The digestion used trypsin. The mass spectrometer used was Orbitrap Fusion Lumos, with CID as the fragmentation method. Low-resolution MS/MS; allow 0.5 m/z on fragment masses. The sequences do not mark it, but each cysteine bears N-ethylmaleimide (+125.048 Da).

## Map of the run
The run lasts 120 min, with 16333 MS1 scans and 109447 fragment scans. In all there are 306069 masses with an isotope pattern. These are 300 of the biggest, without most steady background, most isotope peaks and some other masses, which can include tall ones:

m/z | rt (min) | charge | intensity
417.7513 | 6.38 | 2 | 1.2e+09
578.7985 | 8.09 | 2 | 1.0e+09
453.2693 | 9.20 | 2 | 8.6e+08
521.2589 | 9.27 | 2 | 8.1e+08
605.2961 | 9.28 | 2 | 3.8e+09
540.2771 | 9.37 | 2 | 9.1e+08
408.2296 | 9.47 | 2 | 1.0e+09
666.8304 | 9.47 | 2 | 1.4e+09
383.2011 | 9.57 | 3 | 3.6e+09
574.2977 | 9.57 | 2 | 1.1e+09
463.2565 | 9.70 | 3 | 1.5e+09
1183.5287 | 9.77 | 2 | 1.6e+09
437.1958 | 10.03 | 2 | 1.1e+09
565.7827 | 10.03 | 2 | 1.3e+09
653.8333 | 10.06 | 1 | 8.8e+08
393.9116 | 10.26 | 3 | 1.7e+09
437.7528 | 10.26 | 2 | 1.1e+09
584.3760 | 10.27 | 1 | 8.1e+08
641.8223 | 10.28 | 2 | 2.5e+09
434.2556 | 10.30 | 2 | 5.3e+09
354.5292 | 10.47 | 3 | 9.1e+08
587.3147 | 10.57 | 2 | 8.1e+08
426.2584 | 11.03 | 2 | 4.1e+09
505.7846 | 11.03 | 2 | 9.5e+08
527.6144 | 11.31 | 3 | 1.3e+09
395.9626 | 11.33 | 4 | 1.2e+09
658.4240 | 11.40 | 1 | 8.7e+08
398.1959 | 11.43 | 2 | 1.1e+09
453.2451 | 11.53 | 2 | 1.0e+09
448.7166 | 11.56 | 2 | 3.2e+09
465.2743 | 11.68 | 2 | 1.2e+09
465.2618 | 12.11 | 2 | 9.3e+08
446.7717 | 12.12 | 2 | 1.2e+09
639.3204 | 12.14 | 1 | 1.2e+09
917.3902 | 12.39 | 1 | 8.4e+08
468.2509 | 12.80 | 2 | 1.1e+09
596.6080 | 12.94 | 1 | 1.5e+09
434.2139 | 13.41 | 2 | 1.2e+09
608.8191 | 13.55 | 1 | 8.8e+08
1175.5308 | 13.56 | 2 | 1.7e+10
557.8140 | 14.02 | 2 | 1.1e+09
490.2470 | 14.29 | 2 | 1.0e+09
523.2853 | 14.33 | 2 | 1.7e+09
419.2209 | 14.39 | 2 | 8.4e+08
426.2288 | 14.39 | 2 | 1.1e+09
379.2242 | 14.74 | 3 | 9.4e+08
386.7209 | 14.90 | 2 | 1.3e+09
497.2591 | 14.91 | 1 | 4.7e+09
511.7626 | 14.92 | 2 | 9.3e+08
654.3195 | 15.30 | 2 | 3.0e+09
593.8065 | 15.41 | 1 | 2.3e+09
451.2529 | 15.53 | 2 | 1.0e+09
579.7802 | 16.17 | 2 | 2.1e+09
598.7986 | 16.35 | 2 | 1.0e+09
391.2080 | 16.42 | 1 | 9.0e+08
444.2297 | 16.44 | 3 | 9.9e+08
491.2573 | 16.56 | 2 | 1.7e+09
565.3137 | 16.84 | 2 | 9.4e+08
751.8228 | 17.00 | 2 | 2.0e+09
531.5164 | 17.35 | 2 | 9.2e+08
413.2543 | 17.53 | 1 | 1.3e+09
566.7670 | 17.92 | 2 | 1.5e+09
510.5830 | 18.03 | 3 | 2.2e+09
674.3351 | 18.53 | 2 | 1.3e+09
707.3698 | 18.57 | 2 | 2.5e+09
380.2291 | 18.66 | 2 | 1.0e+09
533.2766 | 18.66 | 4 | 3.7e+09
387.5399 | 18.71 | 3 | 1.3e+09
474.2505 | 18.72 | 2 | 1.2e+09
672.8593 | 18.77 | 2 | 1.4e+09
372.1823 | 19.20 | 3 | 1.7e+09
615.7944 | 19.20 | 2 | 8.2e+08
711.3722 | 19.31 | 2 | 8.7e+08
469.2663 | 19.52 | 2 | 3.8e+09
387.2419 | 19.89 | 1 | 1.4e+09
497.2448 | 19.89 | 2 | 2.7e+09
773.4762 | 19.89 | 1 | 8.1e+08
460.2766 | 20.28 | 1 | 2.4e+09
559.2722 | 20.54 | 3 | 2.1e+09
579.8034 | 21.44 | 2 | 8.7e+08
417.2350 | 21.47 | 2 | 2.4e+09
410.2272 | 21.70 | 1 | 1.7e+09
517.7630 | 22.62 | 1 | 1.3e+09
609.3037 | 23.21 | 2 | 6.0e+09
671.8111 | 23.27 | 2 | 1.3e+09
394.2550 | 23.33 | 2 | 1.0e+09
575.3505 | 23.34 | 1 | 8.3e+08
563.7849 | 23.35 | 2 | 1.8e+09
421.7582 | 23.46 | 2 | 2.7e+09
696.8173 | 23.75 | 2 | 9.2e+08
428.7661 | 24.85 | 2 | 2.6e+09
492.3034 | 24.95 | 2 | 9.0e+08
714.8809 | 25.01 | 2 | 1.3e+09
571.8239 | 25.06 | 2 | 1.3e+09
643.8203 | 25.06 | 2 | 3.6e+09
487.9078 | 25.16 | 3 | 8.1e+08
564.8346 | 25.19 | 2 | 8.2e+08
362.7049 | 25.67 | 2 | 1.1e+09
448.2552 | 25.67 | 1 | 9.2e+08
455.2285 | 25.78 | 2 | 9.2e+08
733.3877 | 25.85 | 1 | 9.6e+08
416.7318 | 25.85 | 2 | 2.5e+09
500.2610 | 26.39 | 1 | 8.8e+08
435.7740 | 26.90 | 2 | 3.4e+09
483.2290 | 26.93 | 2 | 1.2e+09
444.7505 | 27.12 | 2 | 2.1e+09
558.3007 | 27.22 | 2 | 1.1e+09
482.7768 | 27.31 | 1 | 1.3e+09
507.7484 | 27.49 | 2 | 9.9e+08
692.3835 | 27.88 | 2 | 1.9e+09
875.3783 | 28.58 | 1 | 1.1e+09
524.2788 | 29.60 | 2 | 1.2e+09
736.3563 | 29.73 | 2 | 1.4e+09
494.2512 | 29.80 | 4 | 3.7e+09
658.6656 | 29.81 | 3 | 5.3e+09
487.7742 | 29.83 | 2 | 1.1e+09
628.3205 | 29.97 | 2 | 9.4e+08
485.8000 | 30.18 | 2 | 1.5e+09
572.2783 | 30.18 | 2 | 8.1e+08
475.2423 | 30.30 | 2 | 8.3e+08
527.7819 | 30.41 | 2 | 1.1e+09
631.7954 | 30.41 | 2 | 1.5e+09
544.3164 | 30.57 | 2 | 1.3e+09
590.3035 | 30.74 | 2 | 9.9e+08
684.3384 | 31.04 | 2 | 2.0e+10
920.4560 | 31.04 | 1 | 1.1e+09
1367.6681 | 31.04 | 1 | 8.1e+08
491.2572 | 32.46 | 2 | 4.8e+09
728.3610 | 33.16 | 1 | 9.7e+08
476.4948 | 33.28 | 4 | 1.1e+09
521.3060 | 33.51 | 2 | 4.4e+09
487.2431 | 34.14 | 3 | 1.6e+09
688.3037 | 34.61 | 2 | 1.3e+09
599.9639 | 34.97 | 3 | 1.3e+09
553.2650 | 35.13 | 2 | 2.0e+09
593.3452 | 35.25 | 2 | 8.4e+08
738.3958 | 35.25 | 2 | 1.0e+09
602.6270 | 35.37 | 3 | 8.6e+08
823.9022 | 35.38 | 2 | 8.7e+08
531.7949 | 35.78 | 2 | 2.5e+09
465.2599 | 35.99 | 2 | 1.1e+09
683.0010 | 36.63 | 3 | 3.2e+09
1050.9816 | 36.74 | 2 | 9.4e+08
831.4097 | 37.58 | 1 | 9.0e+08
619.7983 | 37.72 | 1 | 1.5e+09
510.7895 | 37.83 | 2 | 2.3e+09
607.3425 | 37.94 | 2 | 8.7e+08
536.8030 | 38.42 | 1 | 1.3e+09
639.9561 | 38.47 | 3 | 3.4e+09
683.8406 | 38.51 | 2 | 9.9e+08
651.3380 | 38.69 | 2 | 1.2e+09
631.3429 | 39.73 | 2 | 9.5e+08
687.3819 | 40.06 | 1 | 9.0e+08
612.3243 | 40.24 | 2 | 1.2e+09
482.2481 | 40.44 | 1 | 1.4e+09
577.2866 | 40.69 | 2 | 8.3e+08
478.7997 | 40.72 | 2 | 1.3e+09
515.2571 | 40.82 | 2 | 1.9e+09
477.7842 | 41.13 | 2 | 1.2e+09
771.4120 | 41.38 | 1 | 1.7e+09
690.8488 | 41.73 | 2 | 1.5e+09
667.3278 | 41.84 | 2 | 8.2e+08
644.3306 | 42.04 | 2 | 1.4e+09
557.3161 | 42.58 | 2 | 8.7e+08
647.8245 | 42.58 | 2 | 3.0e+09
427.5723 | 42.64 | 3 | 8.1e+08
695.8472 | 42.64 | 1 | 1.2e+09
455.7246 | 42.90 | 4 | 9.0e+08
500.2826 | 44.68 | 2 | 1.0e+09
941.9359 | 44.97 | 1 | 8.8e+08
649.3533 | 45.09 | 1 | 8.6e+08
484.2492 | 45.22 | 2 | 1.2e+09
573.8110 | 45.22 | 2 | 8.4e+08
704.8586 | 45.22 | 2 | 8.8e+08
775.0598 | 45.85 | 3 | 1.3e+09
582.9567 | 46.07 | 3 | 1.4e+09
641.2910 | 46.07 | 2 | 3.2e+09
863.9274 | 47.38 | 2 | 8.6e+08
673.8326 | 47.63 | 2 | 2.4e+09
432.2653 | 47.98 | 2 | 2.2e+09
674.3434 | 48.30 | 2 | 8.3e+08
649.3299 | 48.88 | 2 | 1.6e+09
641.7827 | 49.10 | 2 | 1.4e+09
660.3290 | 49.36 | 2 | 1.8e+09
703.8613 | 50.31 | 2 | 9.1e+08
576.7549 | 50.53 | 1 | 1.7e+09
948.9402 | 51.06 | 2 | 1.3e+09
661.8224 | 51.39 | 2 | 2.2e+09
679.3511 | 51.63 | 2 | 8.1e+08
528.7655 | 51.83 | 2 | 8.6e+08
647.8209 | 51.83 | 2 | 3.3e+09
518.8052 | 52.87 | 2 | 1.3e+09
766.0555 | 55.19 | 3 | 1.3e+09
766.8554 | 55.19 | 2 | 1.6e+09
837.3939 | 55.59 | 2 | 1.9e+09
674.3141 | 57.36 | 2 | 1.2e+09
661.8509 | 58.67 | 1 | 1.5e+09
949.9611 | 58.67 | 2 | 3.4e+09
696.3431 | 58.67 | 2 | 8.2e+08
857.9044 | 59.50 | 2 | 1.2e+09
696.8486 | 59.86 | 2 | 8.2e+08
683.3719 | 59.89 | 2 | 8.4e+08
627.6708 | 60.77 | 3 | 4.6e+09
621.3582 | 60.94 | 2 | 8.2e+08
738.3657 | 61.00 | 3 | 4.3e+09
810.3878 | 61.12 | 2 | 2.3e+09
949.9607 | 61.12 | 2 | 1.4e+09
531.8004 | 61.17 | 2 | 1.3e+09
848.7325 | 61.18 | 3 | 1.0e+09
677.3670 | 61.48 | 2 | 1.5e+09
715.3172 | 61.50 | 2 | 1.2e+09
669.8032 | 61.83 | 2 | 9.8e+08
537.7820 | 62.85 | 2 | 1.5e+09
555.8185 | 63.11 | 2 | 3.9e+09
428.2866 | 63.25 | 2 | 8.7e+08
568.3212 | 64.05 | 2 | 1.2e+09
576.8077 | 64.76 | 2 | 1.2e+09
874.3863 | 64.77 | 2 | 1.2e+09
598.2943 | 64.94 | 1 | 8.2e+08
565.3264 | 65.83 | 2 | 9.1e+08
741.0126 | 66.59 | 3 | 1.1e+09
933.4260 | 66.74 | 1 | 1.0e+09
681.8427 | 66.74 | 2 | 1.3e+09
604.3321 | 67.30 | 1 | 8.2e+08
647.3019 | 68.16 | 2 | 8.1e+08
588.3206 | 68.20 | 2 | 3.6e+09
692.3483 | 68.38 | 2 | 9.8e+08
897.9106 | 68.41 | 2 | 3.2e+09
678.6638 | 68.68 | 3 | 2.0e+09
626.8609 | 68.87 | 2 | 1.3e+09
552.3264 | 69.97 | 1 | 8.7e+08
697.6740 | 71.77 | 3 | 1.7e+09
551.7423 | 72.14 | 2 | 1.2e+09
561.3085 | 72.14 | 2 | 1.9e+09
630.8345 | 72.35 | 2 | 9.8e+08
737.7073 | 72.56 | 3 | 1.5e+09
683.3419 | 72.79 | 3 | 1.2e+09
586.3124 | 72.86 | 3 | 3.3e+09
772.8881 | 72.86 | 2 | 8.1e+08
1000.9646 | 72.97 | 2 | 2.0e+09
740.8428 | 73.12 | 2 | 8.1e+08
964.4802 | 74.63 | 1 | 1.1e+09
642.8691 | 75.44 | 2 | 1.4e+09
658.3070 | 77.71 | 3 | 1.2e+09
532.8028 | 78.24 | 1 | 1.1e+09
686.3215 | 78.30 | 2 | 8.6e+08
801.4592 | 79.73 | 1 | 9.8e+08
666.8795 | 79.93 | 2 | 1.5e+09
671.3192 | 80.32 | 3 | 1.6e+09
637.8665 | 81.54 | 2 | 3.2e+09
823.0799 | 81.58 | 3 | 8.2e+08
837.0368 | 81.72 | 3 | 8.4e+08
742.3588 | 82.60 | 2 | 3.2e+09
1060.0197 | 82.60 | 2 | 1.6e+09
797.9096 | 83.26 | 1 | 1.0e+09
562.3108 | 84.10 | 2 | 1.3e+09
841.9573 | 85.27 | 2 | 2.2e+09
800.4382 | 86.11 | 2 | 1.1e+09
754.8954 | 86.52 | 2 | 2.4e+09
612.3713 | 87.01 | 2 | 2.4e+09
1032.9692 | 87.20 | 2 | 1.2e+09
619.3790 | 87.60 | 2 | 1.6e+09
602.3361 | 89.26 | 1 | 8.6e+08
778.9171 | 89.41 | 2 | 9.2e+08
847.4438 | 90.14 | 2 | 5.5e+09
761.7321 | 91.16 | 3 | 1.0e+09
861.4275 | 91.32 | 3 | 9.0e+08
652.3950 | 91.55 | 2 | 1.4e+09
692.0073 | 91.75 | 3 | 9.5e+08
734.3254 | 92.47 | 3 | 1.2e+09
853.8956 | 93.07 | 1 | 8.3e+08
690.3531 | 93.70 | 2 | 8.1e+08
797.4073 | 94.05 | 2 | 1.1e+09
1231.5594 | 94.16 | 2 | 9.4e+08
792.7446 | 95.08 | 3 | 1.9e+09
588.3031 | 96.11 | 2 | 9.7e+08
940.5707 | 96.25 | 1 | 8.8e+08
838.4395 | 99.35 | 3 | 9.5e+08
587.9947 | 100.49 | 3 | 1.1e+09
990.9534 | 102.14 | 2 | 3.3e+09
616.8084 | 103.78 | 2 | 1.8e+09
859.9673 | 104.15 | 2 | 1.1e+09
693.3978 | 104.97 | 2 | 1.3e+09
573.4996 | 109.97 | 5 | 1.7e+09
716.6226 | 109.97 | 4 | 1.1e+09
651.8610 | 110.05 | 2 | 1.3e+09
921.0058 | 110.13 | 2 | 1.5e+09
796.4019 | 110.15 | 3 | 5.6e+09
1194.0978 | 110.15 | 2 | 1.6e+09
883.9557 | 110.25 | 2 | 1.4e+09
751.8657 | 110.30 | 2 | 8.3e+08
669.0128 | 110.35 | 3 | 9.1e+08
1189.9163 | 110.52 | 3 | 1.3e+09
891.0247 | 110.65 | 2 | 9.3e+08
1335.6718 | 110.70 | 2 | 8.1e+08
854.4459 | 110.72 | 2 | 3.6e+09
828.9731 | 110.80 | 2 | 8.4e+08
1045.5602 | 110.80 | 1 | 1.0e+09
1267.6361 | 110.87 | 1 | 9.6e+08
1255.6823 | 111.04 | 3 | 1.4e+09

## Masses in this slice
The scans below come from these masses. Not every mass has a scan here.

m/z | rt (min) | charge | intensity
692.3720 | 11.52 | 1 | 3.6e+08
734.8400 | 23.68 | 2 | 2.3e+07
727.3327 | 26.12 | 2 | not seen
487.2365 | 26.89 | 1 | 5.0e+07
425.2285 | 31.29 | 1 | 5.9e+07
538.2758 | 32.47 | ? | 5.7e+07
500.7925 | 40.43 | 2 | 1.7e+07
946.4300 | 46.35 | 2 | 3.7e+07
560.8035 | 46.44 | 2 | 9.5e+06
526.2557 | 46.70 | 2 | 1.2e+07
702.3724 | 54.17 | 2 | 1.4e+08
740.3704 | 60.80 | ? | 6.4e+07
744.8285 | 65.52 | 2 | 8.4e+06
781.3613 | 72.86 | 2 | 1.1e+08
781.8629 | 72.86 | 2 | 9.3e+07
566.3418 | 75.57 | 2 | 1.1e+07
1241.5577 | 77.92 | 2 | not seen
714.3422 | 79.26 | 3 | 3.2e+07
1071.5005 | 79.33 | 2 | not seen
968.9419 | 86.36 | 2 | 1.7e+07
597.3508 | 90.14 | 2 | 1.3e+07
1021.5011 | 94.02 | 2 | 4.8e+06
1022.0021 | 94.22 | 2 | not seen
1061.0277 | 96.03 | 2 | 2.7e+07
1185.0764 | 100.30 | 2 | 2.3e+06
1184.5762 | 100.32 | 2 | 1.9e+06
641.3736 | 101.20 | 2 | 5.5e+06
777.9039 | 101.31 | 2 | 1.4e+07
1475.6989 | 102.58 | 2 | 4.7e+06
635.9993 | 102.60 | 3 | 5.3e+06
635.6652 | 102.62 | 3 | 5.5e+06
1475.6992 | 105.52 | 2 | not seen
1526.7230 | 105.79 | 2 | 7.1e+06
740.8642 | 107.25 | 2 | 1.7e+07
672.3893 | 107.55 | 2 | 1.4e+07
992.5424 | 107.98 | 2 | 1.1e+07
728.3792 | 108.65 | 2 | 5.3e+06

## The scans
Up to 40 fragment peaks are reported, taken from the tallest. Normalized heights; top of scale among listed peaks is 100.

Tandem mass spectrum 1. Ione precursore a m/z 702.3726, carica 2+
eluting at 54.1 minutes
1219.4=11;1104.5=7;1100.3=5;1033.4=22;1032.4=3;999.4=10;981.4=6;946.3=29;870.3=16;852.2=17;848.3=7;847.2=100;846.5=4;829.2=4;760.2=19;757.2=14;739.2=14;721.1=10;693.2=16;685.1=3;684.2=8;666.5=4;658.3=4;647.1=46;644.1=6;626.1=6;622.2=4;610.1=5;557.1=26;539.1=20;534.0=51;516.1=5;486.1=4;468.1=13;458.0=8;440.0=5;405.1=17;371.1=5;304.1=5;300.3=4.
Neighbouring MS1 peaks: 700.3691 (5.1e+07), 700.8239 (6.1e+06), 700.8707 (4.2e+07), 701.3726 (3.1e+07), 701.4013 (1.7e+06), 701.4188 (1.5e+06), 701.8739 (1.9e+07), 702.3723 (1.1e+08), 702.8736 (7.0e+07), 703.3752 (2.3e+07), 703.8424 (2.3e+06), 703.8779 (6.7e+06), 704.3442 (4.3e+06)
Best hit: LADASVSLIETER - 99%
Identified fragments: {"304.1": "y2", "405.1": "y3", "534.0": "y4", "647.1": "y5", "760.2": "y6", "847.2": "y7", "946.3": "y8", "1033.4": "y9", "1104.5": "y10", "1219.4": "y11", "610.1": "y11++", "371.1": "b4", "458.0": "b5", "557.1": "b6", "644.1": "b7", "757.2": "b8", "870.3": "b9", "999.4": "b10", "1100.3": "b11", "516.1": "y4-H2O", "829.2": "y7-H2O", "440.0": "b5-H2O", "539.1": "b6-H2O", "626.1": "b7-H2O", "739.2": "b8-H2O", "852.2": "b9-H2O", "981.4": "b10-H2O", "693.2": "precursor-H2O++", "848.3": "y7 iso1"}

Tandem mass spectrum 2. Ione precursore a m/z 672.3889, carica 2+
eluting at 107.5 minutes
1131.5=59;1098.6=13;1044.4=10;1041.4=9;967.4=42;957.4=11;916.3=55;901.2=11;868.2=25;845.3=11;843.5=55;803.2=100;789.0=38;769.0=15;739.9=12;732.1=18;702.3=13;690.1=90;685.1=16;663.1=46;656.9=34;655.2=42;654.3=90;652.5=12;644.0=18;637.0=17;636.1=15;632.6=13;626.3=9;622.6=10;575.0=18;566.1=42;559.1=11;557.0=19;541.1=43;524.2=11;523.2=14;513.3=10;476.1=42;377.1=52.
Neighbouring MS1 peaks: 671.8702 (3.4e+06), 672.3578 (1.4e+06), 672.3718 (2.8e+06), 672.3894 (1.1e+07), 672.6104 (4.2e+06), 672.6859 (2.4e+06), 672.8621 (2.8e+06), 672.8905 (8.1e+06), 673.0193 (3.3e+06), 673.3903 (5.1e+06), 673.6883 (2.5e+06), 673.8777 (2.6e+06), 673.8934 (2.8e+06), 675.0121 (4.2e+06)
Best hit: VLSQLIDVVMAR - 99%
Identified fragments: {"377.1": "y3", "476.1": "y4", "690.1": "y6", "803.2": "y7", "916.3": "y8", "1044.4": "y9", "1131.5": "y10", "566.1": "y10++", "622.6": "y11++", "541.1": "b5", "654.3": "b6", "868.2": "b8", "967.4": "b9", "523.2": "b5-H2O", "663.1": "precursor-H2O++", "655.2": "b6 iso1"}

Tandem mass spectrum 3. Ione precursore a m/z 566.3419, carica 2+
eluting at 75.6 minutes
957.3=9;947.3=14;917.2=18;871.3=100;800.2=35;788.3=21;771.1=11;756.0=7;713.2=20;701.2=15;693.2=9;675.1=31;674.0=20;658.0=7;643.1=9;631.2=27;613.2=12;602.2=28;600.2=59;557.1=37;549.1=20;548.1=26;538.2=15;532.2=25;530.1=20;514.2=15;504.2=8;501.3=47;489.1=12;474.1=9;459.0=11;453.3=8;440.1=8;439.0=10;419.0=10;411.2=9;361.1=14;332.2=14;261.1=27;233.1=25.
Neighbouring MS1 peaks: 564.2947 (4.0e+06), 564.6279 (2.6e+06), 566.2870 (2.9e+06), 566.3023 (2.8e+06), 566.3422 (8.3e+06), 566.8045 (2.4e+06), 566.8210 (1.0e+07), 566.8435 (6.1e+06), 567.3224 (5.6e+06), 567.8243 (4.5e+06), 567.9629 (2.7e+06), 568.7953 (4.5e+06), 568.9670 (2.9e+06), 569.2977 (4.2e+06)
Best hit: FLASLVPTVGK - 99%
Identified fragments: {"501.3": "y5", "600.2": "y6", "713.2": "y7", "800.2": "y8", "871.3": "y9", "261.1": "b2", "332.2": "b3", "419.0": "b4", "532.2": "b5", "631.2": "b6", "514.2": "b5-H2O", "613.2": "b6-H2O", "233.1": "a2", "504.2": "a5", "557.1": "precursor-H2O++"}

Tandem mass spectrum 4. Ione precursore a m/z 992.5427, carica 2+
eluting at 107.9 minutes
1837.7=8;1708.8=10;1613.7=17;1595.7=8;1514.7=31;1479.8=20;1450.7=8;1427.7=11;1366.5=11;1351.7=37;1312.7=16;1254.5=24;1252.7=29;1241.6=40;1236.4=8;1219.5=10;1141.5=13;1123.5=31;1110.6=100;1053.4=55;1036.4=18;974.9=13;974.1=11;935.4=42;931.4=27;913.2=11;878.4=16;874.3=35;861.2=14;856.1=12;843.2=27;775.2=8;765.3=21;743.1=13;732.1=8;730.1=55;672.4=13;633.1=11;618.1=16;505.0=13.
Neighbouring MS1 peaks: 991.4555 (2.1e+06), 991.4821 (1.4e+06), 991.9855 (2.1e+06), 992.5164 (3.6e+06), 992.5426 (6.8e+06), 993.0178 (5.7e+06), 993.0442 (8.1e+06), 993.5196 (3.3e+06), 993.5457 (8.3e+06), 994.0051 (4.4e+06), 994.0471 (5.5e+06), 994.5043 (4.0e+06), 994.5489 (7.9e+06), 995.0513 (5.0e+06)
Best hit: IGAEYVVESTGLFLTKEK - 90%
Identified fragments: {"505.0": "y4", "618.1": "y5", "765.3": "y6", "878.4": "y7", "935.4": "y8", "1036.4": "y9", "1123.5": "y10", "1252.7": "y11", "1351.7": "y12", "1450.7": "y13", "1613.7": "y14", "633.1": "b6", "732.1": "b7", "861.2": "b8", "1219.5": "b12", "1366.5": "b13", "1708.8": "b16", "1837.7": "b17", "1595.7": "y14-H2O", "843.2": "b8-H2O"}

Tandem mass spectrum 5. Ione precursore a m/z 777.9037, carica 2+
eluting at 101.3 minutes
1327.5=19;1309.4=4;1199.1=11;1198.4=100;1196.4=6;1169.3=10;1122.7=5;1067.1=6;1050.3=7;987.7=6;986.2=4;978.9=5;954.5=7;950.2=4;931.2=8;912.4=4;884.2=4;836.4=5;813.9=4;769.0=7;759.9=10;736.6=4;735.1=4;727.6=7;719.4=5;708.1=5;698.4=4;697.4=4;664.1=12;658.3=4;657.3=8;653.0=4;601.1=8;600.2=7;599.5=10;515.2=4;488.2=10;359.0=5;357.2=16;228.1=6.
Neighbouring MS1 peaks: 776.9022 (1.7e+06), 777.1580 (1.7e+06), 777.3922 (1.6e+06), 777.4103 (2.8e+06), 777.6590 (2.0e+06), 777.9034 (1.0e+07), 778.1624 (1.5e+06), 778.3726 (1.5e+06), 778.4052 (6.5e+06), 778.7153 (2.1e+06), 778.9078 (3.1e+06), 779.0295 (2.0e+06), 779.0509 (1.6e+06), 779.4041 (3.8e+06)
Best hit: NLEPEEELLELAR - 99%
Identified fragments: {"359.0": "y3", "488.2": "y4", "601.1": "y5", "1198.4": "y10", "599.5": "y10++", "1327.5": "y11", "664.1": "y11++", "357.2": "b3", "1196.4": "b10", "697.4": "y6-NH3", "1050.3": "b9-NH3", "769.0": "precursor-H2O++"}

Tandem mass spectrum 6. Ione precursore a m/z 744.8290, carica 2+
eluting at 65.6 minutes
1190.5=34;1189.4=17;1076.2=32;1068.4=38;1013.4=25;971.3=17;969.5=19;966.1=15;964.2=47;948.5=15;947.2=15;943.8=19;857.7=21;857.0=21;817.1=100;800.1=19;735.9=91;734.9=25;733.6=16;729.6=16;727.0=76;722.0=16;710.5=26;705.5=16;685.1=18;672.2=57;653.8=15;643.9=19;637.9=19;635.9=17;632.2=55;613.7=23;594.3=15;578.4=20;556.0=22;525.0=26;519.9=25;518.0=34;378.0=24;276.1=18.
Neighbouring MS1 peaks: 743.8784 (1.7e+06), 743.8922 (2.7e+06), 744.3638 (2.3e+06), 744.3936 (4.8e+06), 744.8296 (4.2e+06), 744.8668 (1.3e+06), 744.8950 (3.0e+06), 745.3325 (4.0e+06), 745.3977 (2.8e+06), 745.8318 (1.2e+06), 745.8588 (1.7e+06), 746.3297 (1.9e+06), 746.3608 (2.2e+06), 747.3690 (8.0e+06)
Best hit: DFN(deam)FFGQNQNTR - 95%
Identified fragments: {"276.1": "y2", "518.0": "y4", "632.2": "y5", "817.1": "y7", "964.2": "y8", "556.0": "y9++", "613.7": "y10++", "378.0": "b3", "525.0": "b4", "672.2": "b5", "857.0": "b7", "971.3": "b8", "800.1": "y7-NH3", "735.9": "precursor-H2O++"}

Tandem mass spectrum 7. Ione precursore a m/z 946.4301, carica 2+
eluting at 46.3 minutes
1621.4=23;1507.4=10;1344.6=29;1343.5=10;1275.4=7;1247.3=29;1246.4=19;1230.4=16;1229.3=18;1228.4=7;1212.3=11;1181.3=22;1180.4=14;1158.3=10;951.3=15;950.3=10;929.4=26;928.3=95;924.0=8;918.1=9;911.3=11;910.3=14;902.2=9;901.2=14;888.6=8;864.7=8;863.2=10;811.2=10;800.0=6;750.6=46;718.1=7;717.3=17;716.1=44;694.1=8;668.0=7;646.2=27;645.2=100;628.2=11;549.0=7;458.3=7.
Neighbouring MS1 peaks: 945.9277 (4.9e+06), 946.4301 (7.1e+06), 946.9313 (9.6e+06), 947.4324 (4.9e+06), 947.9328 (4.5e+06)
Best hit: unidentified

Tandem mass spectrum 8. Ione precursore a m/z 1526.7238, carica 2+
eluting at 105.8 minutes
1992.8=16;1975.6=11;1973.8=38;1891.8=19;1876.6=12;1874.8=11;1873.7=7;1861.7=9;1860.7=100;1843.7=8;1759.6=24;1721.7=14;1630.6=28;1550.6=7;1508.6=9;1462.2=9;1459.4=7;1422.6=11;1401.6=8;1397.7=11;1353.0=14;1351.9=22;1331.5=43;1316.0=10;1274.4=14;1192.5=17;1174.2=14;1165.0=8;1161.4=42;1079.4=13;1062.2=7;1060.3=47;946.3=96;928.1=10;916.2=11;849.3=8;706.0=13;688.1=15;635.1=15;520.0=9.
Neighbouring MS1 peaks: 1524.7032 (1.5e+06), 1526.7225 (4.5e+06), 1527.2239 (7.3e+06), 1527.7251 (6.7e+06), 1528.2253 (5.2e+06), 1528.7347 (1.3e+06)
Best hit: EEYGNIPIYITENGQGLTNPTLDDTER - 99%
Identified fragments: {"520.0": "y4", "635.1": "y5", "849.3": "y7", "946.3": "y8", "1060.3": "y9", "1161.4": "y10", "1274.4": "y11", "1331.5": "y12", "1459.4": "y13", "1630.6": "y15", "1759.6": "y16", "1860.7": "y17", "1973.8": "y18", "1174.2": "y21++", "1316.0": "y24++", "1397.7": "y25++", "1462.2": "y26++", "706.0": "b6", "916.2": "b8", "1079.4": "b9", "1192.5": "b10", "1422.6": "b12", "1721.7": "b15", "1891.8": "b17", "1992.8": "b18", "1843.7": "y17-NH3", "1165.0": "y21-H2O++", "688.1": "b6-H2O", "1062.2": "b9-NH3", "1873.7": "b17-H2O", "1874.8": "b17-NH3", "1508.6": "a13", "1861.7": "y17 iso1"}

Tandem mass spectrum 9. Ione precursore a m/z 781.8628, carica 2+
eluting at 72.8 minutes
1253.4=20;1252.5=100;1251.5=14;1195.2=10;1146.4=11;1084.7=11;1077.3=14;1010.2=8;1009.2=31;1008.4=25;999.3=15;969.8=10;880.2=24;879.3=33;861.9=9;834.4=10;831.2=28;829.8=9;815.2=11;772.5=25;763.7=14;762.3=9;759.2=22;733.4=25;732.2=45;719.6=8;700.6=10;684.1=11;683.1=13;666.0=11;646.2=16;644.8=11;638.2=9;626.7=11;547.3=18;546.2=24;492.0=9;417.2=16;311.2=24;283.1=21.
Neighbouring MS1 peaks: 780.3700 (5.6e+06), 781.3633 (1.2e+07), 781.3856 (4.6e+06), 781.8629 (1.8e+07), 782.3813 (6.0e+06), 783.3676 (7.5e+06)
Best hit: YFGGEEFSVEEIR selected as M+1 - 99%
Identified fragments: {"417.2": "y3", "546.2": "y4", "732.2": "y6", "879.3": "y7", "1008.4": "y8", "1251.5": "y11", "311.2": "b2", "683.1": "b6", "283.1": "a2", "772.5": "precursor-H2O++"}

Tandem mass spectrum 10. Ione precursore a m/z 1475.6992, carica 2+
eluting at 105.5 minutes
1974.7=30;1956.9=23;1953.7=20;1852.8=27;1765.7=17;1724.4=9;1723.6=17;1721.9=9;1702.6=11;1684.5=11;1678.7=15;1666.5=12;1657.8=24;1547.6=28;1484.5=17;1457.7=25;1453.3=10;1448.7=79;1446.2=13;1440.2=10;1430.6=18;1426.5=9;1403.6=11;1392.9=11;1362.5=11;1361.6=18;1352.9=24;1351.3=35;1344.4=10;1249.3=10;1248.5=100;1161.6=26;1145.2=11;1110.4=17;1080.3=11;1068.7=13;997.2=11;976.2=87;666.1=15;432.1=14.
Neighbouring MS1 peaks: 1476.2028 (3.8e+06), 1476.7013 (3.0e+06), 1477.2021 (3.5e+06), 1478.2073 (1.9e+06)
Best hit: EQGGGCILNTSSMVSISGQPGGVAYPTSK - 90%
Identified fragments: {"432.1": "y4", "666.1": "y6", "976.2": "y10", "1161.6": "y12", "1248.5": "y13", "1361.6": "y14", "1448.7": "y15", "1547.6": "y16", "1678.7": "y17", "1765.7": "y18", "1852.8": "y19", "1953.7": "y20", "997.2": "b9", "1403.6": "b13", "1702.6": "b16", "1974.7": "b19", "1430.6": "y15-H2O", "1080.3": "b10-H2O", "1484.5": "b14-H2O", "1362.5": "y14 iso1"}

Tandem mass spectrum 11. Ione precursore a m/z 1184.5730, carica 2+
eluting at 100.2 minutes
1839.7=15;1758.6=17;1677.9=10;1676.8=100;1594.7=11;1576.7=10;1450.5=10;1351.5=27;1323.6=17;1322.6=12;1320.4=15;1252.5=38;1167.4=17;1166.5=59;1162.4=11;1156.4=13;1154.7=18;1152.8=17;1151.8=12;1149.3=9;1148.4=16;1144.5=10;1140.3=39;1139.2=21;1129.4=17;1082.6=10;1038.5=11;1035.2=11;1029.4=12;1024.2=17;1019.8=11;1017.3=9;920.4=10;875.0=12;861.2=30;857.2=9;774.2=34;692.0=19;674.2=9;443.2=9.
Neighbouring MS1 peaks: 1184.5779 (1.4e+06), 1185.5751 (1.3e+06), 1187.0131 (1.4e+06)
Best hit: LADQTYPDIVLDYSPYAGPNR - 99%
Identified fragments: {"443.2": "y4", "774.2": "y7", "861.2": "y8", "1024.2": "y9", "1139.2": "y10", "1252.5": "y11", "1351.5": "y12", "1676.8": "y15", "1839.7": "y16", "920.4": "y16++", "1035.2": "y18++", "692.0": "b6", "1017.3": "b9", "1594.7": "b14", "674.2": "b6-H2O", "1576.7": "b14-H2O", "1677.9": "y15 iso1"}

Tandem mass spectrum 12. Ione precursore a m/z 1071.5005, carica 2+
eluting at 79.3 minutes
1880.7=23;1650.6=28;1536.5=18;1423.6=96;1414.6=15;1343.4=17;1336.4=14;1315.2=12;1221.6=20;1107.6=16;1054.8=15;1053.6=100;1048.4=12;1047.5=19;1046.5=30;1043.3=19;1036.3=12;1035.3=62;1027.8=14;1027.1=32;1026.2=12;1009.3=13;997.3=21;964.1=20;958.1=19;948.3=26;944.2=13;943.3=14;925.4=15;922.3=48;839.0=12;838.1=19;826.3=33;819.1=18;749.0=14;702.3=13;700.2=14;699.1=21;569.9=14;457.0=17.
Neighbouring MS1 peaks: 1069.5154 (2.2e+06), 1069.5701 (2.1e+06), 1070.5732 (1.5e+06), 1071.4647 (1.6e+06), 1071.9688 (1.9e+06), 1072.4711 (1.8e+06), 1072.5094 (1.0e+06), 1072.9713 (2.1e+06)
Best hit: IGGAPANFAYHVSQ(deam)FGFDSR - 65%
Identified fragments: {"1043.3": "y9", "1343.4": "y11", "838.1": "y14++", "922.3": "y16++", "958.1": "y17++", "1880.7": "b18", "1026.2": "y9-NH3", "1414.6": "y12 or b14"}

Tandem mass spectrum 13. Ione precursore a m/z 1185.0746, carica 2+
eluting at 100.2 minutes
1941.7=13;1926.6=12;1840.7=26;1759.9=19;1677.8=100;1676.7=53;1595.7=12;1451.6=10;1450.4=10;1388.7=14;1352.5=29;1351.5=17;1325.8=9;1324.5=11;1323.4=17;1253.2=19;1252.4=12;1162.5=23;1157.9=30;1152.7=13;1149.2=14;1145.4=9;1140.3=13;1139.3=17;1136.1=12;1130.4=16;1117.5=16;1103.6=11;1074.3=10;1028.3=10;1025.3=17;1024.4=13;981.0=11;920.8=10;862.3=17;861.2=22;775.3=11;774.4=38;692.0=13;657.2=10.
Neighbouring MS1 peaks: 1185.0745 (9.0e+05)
Against scan 11, the neutral mass is about 1.00 Da heavier. Shared peaks include that scan's y7, y8, y9, y10, y11, y12 and y15.
Best hit: LADQ(deam)TYPDIVLDYSPYAGPNR - 65%; LADQTYPDIVLDYSPYAGPNR selected as M+1 - 20%
Deamidation and a 13C precursor both add about 1 Da.
Identified fragments (best match): {"774.4": "y7", "861.2": "y8", "1024.4": "y9", "1139.3": "y10", "1252.4": "y11", "1351.5": "y12", "1676.7": "y15", "1117.5": "b10", "1595.7": "b14", "1926.6": "b17", "775.3": "y7 iso1", "1140.3": "y10 iso1"}

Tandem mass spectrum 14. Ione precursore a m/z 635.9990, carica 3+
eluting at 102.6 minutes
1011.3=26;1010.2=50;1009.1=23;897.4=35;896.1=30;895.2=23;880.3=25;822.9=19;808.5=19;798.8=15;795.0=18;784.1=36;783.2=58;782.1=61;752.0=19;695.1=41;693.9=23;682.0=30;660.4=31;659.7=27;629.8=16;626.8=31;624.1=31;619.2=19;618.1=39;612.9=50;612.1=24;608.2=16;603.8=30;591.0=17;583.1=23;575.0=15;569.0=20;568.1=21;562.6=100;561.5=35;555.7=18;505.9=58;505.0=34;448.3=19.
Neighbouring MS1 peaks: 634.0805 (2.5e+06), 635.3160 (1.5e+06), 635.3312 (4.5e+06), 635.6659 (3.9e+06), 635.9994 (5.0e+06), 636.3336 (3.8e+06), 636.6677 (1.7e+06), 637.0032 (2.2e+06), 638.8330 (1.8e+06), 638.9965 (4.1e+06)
Best hit: no confident match

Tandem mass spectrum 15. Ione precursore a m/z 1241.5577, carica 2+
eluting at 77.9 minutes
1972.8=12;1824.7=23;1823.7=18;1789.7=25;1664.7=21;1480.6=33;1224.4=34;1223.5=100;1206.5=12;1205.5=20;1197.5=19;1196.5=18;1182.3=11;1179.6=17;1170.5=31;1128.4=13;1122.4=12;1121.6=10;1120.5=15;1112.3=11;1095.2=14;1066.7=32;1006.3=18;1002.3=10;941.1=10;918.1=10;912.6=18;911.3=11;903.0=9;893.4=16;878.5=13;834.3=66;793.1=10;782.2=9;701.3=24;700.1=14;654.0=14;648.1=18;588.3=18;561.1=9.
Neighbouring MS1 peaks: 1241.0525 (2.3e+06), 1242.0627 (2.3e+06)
Best hit: unassigned

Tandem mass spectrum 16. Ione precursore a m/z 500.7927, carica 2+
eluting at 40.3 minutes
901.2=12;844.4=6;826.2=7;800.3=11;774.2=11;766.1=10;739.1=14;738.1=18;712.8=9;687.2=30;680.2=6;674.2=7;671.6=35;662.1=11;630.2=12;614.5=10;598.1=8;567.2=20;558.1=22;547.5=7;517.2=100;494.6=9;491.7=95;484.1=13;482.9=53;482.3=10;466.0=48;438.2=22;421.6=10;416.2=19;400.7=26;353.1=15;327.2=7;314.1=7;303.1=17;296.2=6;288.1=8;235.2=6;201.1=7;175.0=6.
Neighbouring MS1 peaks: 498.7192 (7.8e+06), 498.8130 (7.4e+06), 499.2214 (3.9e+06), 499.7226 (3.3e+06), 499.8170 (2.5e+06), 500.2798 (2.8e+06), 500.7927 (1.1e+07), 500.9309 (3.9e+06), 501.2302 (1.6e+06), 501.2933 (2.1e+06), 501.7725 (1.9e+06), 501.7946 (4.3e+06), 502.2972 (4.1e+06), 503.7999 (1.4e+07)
Best hit: EALGLTLQR - 99%
Identified fragments: {"175.0": "y1", "303.1": "y2", "416.2": "y3", "517.2": "y4", "630.2": "y5", "687.2": "y6", "800.3": "y7", "400.7": "y7++", "201.1": "b2", "314.1": "b3", "484.1": "b5", "296.2": "b3-H2O", "353.1": "b4-H2O", "466.0": "b5-H2O", "567.2": "b6-H2O", "680.2": "b7-H2O", "491.7": "precursor-H2O++"}

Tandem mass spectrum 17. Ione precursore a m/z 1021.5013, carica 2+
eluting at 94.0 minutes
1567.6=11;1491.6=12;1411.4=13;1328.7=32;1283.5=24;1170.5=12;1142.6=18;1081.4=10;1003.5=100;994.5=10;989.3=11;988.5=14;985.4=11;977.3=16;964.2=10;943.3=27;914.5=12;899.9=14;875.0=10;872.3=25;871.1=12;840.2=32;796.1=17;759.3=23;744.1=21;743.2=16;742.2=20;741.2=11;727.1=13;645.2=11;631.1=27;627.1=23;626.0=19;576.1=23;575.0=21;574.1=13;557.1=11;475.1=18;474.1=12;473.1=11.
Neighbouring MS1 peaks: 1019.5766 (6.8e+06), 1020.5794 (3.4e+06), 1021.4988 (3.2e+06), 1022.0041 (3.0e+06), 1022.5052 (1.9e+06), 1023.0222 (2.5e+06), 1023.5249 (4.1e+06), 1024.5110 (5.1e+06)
Best hit: SFQSTYWQAAIQGVEQAK - 99%
Identified fragments: {"475.1": "y4", "574.1": "y5", "631.1": "y6", "759.3": "y7", "872.3": "y8", "943.3": "y9", "1142.6": "y11", "1328.7": "y12", "1491.6": "y13", "840.2": "y15++", "1170.5": "b10", "1283.5": "b11", "1411.4": "b12", "1567.6": "b14", "557.1": "y5-NH3", "741.2": "y7-H2O", "742.2": "y7-NH3", "1081.4": "b9-H2O"}

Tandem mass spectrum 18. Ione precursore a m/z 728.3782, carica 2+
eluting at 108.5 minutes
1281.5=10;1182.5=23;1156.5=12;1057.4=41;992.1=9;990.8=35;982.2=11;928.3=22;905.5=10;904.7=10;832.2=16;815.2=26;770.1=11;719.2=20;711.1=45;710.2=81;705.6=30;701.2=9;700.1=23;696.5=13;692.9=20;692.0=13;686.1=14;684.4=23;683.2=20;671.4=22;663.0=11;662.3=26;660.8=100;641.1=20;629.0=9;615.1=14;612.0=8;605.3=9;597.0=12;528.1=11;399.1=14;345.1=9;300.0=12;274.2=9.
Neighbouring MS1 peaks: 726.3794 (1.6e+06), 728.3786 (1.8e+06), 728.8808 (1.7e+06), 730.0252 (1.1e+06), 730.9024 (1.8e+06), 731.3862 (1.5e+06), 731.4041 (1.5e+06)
Best hit: DALVEIECIAVR - 99%
Identified fragments: {"274.2": "y2", "345.1": "y3", "686.1": "y5", "815.2": "y6", "928.3": "y7", "1057.4": "y8", "1156.5": "y9", "300.0": "b3", "399.1": "b4", "528.1": "b5", "641.1": "b6", "770.1": "b7", "1182.5": "b10", "1281.5": "b11", "719.2": "precursor-H2O++"}

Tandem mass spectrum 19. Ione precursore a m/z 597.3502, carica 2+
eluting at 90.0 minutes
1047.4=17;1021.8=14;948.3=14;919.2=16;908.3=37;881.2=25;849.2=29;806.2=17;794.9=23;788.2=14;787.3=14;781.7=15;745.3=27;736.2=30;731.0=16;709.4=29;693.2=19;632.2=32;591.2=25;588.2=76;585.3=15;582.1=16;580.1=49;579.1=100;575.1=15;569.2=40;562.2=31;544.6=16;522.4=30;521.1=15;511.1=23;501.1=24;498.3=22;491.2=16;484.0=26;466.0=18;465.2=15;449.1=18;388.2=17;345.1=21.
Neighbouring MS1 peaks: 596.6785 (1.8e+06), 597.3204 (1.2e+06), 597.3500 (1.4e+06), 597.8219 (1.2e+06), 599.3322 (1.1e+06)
Best hit: ATLYIMLLQK - 99%
Identified fragments: {"388.2": "y3", "501.1": "y4", "632.2": "y5", "745.3": "y6", "908.3": "y7", "449.1": "b4", "562.2": "b5", "693.2": "b6", "806.2": "b7", "1047.4": "b9", "588.2": "precursor-H2O++"}

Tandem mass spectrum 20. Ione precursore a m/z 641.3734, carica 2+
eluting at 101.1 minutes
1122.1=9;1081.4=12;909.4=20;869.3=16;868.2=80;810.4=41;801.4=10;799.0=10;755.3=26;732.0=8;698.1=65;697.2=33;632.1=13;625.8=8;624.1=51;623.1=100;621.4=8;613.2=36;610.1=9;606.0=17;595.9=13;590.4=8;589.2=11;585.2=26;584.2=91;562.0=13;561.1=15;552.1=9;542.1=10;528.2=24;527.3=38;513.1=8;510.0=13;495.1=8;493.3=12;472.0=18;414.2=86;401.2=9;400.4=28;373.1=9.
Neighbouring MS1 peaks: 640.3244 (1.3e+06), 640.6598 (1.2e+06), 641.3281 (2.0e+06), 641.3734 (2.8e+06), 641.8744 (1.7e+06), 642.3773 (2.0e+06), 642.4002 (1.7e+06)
Best hit: DAGEVLIGIPGLK - 99%
Identified fragments: {"414.2": "y4", "527.3": "y5", "584.2": "y6", "697.2": "y7", "810.4": "y8", "909.4": "y9", "373.1": "b4", "472.0": "b5", "698.1": "b7", "755.3": "b8", "868.2": "b9", "632.1": "precursor-H2O++", "869.3": "b9 iso1"}

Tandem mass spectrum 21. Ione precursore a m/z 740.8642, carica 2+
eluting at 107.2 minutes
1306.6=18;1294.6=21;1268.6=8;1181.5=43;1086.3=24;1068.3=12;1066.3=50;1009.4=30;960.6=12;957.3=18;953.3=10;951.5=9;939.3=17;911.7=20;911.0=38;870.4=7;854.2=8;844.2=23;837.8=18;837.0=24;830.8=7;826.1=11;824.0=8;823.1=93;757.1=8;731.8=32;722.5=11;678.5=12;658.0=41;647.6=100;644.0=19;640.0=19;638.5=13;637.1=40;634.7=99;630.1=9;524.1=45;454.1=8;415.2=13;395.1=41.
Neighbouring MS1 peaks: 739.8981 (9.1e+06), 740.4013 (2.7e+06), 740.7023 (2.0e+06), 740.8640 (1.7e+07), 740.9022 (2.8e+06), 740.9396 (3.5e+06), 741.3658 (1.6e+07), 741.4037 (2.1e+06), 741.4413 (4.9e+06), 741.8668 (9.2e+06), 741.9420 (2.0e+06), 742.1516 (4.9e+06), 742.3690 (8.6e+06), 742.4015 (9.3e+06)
Best hit: SVLDGWWLEGYR - 99%
Identified fragments: {"395.1": "y3", "524.1": "y4", "637.1": "y5", "823.1": "y6", "1009.4": "y7", "1066.3": "y8", "1181.5": "y9", "1294.6": "y10", "647.6": "y10++", "415.2": "b4", "658.0": "b6", "844.2": "b7", "957.3": "b8", "1086.3": "b9", "1306.6": "b11", "454.1": "b5-H2O", "640.0": "b6-H2O", "826.1": "b7-H2O", "939.3": "b8-H2O", "1068.3": "b9-H2O", "630.1": "a6", "731.8": "precursor-H2O++", "824.0": "y6 iso1"}

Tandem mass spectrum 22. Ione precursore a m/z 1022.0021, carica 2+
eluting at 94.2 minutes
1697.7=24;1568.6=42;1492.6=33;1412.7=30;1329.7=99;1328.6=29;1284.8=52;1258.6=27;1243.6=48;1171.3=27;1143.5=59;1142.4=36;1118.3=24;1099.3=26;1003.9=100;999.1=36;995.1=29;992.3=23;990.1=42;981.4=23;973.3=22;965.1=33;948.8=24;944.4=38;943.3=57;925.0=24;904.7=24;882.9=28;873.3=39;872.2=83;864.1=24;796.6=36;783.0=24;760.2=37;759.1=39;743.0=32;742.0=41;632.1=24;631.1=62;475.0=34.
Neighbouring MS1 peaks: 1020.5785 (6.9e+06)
Relative to scan 17, this peptide measures about 1.00 Da heavier. The peaks in common include scan 17's y4, y6, y7, y8 and y9.
Best hit: SFQSTYWQ(deam)AAIQGVEQAK - 80%; SFQSTYWQAAIQ(deam)GVEQAK - 10%
Identified fragments (best match): {"475.0": "y4", "631.1": "y6", "759.1": "y7", "872.2": "y8", "943.3": "y9", "1143.5": "y11", "1329.7": "y12", "1492.6": "y13", "904.7": "y16++", "1171.3": "b10", "1412.7": "b12", "1568.6": "b14", "1697.7": "b15", "882.9": "b7-NH3", "632.1": "y6 iso1", "873.3": "y8 iso1", "944.4": "y9 iso1"}

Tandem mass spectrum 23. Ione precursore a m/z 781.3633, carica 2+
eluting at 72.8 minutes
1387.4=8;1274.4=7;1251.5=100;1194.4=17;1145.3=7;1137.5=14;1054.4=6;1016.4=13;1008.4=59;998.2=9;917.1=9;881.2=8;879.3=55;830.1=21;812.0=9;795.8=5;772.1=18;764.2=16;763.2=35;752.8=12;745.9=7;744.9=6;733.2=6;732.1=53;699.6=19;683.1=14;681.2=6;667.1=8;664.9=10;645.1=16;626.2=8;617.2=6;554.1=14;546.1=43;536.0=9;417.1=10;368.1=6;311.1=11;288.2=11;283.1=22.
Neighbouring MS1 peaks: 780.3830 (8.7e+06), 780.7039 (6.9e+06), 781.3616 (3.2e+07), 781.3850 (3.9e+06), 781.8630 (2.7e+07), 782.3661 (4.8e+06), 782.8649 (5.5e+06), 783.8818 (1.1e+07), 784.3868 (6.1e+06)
Best hit: YFGGEEFSVEEIR - 99%
Identified fragments: {"288.2": "y2", "417.1": "y3", "546.1": "y4", "645.1": "y5", "732.1": "y6", "879.3": "y7", "1008.4": "y8", "1137.5": "y9", "1194.4": "y10", "1251.5": "y11", "626.2": "y11++", "699.6": "y12++", "311.1": "b2", "368.1": "b3", "554.1": "b5", "683.1": "b6", "830.1": "b7", "917.1": "b8", "1016.4": "b9", "1145.3": "b10", "1274.4": "b11", "1387.4": "b12", "617.2": "y11-H2O++", "536.0": "b5-H2O", "812.0": "b7-H2O", "998.2": "b9-H2O", "283.1": "a2", "772.1": "precursor-H2O++", "733.2": "y6 iso1"}

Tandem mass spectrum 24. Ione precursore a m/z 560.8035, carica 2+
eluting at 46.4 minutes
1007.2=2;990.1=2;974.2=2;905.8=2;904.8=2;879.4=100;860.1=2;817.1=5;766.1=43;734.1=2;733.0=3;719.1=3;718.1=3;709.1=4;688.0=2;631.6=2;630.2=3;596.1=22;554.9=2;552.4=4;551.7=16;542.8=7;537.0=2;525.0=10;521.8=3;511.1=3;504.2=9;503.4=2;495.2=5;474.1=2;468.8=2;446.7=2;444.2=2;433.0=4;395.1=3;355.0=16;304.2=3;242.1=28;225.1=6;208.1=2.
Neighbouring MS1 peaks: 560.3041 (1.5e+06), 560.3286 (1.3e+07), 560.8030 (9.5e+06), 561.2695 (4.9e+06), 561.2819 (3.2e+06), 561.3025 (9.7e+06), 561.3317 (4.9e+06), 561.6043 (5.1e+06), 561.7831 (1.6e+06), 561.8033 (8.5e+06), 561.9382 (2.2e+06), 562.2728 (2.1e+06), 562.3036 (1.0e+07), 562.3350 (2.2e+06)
Best hit: IQLGLYEER - 99%
Identified fragments: {"304.2": "y2", "433.0": "y3", "596.1": "y4", "709.1": "y5", "766.1": "y6", "879.4": "y7", "1007.2": "y8", "504.2": "y8++", "242.1": "b2", "355.0": "b3", "525.0": "b5", "688.0": "b6", "817.1": "b7", "225.1": "b2-NH3", "395.1": "b4-NH3", "551.7": "precursor-H2O++"}

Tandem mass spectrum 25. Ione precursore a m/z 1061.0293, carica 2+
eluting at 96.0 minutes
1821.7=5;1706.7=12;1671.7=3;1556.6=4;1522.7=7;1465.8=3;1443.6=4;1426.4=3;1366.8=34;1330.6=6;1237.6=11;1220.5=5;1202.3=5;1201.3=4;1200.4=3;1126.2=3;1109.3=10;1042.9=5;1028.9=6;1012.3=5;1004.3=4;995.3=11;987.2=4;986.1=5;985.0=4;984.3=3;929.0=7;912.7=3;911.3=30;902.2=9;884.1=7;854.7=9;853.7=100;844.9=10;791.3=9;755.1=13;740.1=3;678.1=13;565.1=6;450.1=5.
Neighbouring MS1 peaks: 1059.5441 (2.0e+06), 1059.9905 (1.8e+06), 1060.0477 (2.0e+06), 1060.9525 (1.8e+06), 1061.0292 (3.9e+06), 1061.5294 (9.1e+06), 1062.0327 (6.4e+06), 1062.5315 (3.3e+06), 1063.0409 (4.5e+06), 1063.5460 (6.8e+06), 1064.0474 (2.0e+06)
Best hit: IWDPSGVEQNGFILDTTTK - 99%
Identified fragments: {"450.1": "y4", "565.1": "y5", "678.1": "y6", "791.3": "y7", "1237.6": "y11", "1366.8": "y12", "1465.8": "y13", "1522.7": "y14", "1706.7": "y16", "853.7": "y16++", "1821.7": "y17", "911.3": "y17++", "1004.3": "y18++", "755.1": "b7", "884.1": "b8", "1012.3": "b9", "1126.2": "b10", "1330.6": "b12", "1443.6": "b13", "1556.6": "b14", "1671.7": "b15", "1220.5": "y11-NH3", "844.9": "y16-H2O++", "902.2": "y17-H2O++", "1426.4": "b13-NH3", "984.3": "a9", "995.3": "y9 or b9-NH3", "1109.3": "y10 or b10-NH3"}

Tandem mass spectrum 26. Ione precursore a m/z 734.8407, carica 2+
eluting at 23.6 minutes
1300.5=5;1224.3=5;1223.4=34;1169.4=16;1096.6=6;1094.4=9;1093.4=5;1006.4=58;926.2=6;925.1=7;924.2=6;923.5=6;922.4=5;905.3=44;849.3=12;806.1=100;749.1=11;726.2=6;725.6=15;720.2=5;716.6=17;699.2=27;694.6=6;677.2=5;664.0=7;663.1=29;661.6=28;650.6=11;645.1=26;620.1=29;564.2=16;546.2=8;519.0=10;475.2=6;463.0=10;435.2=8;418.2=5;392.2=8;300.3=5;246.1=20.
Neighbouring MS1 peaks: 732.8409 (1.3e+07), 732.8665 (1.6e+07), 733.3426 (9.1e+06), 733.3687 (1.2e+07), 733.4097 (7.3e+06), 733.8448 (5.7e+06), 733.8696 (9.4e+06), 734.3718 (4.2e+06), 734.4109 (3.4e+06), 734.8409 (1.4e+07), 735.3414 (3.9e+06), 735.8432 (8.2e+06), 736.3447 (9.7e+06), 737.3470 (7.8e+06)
Best hit: APMYTVGETTGDAR - 99%
Identified fragments: {"246.1": "y2", "418.2": "y4", "519.0": "y5", "620.1": "y6", "749.1": "y7", "806.1": "y8", "905.3": "y9", "1006.4": "y10", "1169.4": "y11", "1300.5": "y12", "650.6": "y12++", "699.2": "y13++", "463.0": "b4", "564.2": "b5", "663.1": "b6", "720.2": "b7", "849.3": "b8", "1223.4": "b12", "546.2": "b5-H2O", "645.1": "b6-H2O", "725.6": "precursor-H2O++", "664.0": "b6 iso1", "1224.3": "b12 iso1"}

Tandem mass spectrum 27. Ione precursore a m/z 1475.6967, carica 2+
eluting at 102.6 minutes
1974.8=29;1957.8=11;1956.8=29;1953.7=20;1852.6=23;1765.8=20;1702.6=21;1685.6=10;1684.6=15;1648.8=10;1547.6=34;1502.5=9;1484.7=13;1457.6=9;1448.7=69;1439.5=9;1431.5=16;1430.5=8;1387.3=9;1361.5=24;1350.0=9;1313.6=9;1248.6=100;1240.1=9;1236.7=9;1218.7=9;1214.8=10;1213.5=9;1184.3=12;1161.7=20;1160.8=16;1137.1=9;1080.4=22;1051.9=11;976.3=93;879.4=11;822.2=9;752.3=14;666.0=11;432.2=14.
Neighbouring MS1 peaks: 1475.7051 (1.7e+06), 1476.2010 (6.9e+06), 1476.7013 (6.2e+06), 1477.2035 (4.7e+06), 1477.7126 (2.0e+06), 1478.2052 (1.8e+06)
Same precursor as scan 10, but 3 min earlier. The peaks in common include that scan's y12, y13, y14, y15, y16, y18, y19 and y20.
Best hit: EQGGGCILNTSSMVSISGQPGGVAYPTSK - 90%
Identified fragments: {"432.2": "y4", "666.0": "y6", "822.2": "y8", "879.4": "y9", "976.3": "y10", "1161.7": "y12", "1248.6": "y13", "1361.5": "y14", "1448.7": "y15", "1547.6": "y16", "1765.8": "y18", "1852.6": "y19", "1953.7": "y20", "1502.5": "b14", "1702.6": "b16", "1974.8": "b19", "1430.5": "y15-H2O", "1431.5": "y15-NH3", "752.3": "b7-H2O", "1080.4": "b10-H2O", "1484.7": "b14-H2O", "1684.6": "b16-H2O", "1956.8": "b19-H2O", "1685.6": "b16-H2O iso1"}

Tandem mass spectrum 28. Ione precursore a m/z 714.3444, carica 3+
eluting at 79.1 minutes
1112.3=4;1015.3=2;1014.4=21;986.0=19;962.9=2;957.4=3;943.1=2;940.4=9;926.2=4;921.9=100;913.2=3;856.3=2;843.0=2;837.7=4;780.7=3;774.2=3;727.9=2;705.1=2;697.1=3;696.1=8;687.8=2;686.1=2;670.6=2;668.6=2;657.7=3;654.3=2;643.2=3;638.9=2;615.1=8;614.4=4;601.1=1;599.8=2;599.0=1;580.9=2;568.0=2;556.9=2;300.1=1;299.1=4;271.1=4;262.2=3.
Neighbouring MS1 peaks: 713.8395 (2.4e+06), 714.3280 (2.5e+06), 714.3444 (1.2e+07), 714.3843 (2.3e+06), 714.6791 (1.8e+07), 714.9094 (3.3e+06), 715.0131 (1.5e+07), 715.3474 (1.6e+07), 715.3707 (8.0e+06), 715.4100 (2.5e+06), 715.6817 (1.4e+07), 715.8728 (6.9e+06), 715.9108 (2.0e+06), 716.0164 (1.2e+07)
Best hit: IGGAPANFAYHVSQFGFDSR - 99%
Identified fragments: {"943.1": "y8", "837.7": "y14++", "921.9": "y16++", "957.4": "y17++", "986.0": "y18++", "1014.4": "y19++", "299.1": "b4", "643.2": "b13++", "940.4": "b18++", "926.2": "y8-NH3"}

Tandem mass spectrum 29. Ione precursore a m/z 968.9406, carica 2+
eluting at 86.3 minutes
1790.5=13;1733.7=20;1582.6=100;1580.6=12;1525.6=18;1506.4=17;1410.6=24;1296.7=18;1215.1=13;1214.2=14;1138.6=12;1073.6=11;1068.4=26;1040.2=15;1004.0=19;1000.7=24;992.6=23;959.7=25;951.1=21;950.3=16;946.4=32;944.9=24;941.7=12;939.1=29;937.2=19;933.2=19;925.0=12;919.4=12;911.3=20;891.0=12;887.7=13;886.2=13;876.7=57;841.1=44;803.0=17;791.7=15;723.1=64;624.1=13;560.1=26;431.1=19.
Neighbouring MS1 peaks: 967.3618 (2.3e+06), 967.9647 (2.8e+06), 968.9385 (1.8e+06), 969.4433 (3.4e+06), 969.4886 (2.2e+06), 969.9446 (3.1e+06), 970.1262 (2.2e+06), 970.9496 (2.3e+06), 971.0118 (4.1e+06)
Best hit: LAAVGDNCMDVYENIGK - 99%
Identified fragments: {"431.1": "y4", "560.1": "y5", "723.1": "y6", "937.2": "y8", "1068.4": "y9", "1296.7": "y10", "1410.6": "y11", "1525.6": "y12", "1582.6": "y13", "791.7": "y13++", "841.1": "y14++", "876.7": "y15++", "1214.2": "b11", "1506.4": "b13", "1733.7": "b15", "1790.5": "b16", "919.4": "y8-H2O", "624.1": "b7-NH3", "959.7": "precursor-H2O++"}

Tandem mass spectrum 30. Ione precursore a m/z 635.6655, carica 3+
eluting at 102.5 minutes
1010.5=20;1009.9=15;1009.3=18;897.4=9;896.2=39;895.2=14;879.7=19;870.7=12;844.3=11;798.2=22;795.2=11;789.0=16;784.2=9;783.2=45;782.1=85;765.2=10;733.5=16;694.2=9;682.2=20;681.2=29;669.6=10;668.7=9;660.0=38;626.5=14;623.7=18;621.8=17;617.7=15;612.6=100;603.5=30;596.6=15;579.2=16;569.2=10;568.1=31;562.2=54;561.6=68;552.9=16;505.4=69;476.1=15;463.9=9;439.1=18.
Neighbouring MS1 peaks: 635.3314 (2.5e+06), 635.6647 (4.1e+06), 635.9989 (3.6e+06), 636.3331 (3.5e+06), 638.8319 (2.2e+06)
Best hit: HPLQSFADLITIEEYK selected as M+1 - 99%
Identified fragments: {"439.1": "y3", "568.1": "y4", "681.2": "y5", "782.1": "y6", "895.2": "y7", "562.2": "y9++", "476.1": "b4", "896.2": "b8", "1009.3": "b9", "505.4": "b9++", "561.6": "b10++", "612.6": "b11++", "668.7": "b12++", "733.5": "b13++", "569.2": "y4 iso1", "783.2": "y6 iso1", "897.4": "b8 iso1"}

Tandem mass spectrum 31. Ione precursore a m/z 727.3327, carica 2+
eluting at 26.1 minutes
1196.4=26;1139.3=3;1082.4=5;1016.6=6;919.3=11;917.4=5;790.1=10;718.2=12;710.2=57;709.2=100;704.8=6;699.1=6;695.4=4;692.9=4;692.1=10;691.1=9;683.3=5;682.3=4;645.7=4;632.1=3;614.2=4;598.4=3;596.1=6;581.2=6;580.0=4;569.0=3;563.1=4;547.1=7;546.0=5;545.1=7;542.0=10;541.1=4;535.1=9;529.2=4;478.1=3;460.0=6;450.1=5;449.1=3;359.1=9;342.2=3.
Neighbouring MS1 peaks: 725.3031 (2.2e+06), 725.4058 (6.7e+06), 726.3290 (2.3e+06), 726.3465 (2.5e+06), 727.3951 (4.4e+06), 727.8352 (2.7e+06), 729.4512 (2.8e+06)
Best hit: WAGGYEGSVSTPDK - 99%
Identified fragments: {"359.1": "y3", "547.1": "y5", "919.3": "y9", "1082.4": "y10", "542.0": "y10++", "1139.3": "y11", "1196.4": "y12", "535.1": "b5", "529.2": "y5-H2O", "790.1": "y8 or b8-H2O", "718.2": "precursor-H2O++"}

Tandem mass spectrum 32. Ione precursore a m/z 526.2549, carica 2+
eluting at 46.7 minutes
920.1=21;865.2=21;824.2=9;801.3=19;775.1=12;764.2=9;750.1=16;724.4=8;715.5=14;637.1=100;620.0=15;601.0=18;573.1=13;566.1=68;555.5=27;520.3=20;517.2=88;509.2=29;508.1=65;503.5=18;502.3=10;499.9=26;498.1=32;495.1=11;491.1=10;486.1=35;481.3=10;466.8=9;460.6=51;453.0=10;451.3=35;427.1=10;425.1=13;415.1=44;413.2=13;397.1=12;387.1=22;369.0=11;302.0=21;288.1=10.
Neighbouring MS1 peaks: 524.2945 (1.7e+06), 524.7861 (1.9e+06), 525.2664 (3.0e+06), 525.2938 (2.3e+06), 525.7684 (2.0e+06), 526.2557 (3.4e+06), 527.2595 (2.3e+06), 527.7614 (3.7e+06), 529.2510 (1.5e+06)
Best hit: ADDLADYRL - 99%
Identified fragments: {"288.1": "y2", "451.3": "y3", "566.1": "y4", "637.1": "y5", "750.1": "y6", "865.2": "y7", "302.0": "b3", "415.1": "b4", "486.1": "b5", "601.0": "b6", "764.2": "b7", "920.1": "b8", "460.6": "b8++", "397.1": "b4-H2O", "517.2": "precursor-H2O++"}

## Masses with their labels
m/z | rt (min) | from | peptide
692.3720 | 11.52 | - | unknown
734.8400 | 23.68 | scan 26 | APMYTVGETTGDAR
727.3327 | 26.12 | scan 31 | WAGGYEGSVSTPDK
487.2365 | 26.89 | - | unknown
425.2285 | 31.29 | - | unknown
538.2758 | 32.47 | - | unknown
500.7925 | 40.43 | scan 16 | EALGLTLQR
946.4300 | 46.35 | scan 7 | unknown
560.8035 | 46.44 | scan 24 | IQLGLYEER
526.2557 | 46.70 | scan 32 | ADDLADYRL
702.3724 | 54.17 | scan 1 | LADASVSLIETER
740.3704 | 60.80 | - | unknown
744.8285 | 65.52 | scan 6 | DFN(deam)FFGQNQNTR
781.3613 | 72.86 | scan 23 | YFGGEEFSVEEIR
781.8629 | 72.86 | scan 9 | YFGGEEFSVEEIR selected as M+1
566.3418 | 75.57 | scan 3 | FLASLVPTVGK
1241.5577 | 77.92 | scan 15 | unknown
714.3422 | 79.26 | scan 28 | IGGAPANFAYHVSQFGFDSR
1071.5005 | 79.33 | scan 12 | IGGAPANFAYHVSQ(deam)FGFDSR (uncertain)
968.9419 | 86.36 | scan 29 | LAAVGDNCMDVYENIGK
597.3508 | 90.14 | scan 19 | ATLYIMLLQK
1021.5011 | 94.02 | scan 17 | SFQSTYWQAAIQGVEQAK
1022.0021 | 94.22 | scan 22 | SFQSTYWQ(deam)AAIQGVEQAK (uncertain)
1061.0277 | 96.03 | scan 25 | IWDPSGVEQNGFILDTTTK
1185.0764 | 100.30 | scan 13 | LADQ(deam)TYPDIVLDYSPYAGPNR (uncertain)
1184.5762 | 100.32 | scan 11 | LADQTYPDIVLDYSPYAGPNR
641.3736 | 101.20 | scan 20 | DAGEVLIGIPGLK
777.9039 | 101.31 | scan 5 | NLEPEEELLELAR
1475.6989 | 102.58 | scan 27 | EQGGGCILNTSSMVSISGQPGGVAYPTSK
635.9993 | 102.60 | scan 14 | unknown
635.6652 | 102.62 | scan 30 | HPLQSFADLITIEEYK selected as M+1
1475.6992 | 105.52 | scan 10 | EQGGGCILNTSSMVSISGQPGGVAYPTSK
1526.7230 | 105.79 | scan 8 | EEYGNIPIYITENGQGLTNPTLDDTER
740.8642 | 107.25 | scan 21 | SVLDGWWLEGYR
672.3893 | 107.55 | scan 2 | VLSQLIDVVMAR
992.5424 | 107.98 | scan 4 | IGAEYVVESTGLFLTKEK
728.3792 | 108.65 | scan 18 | DALVEIECIAVR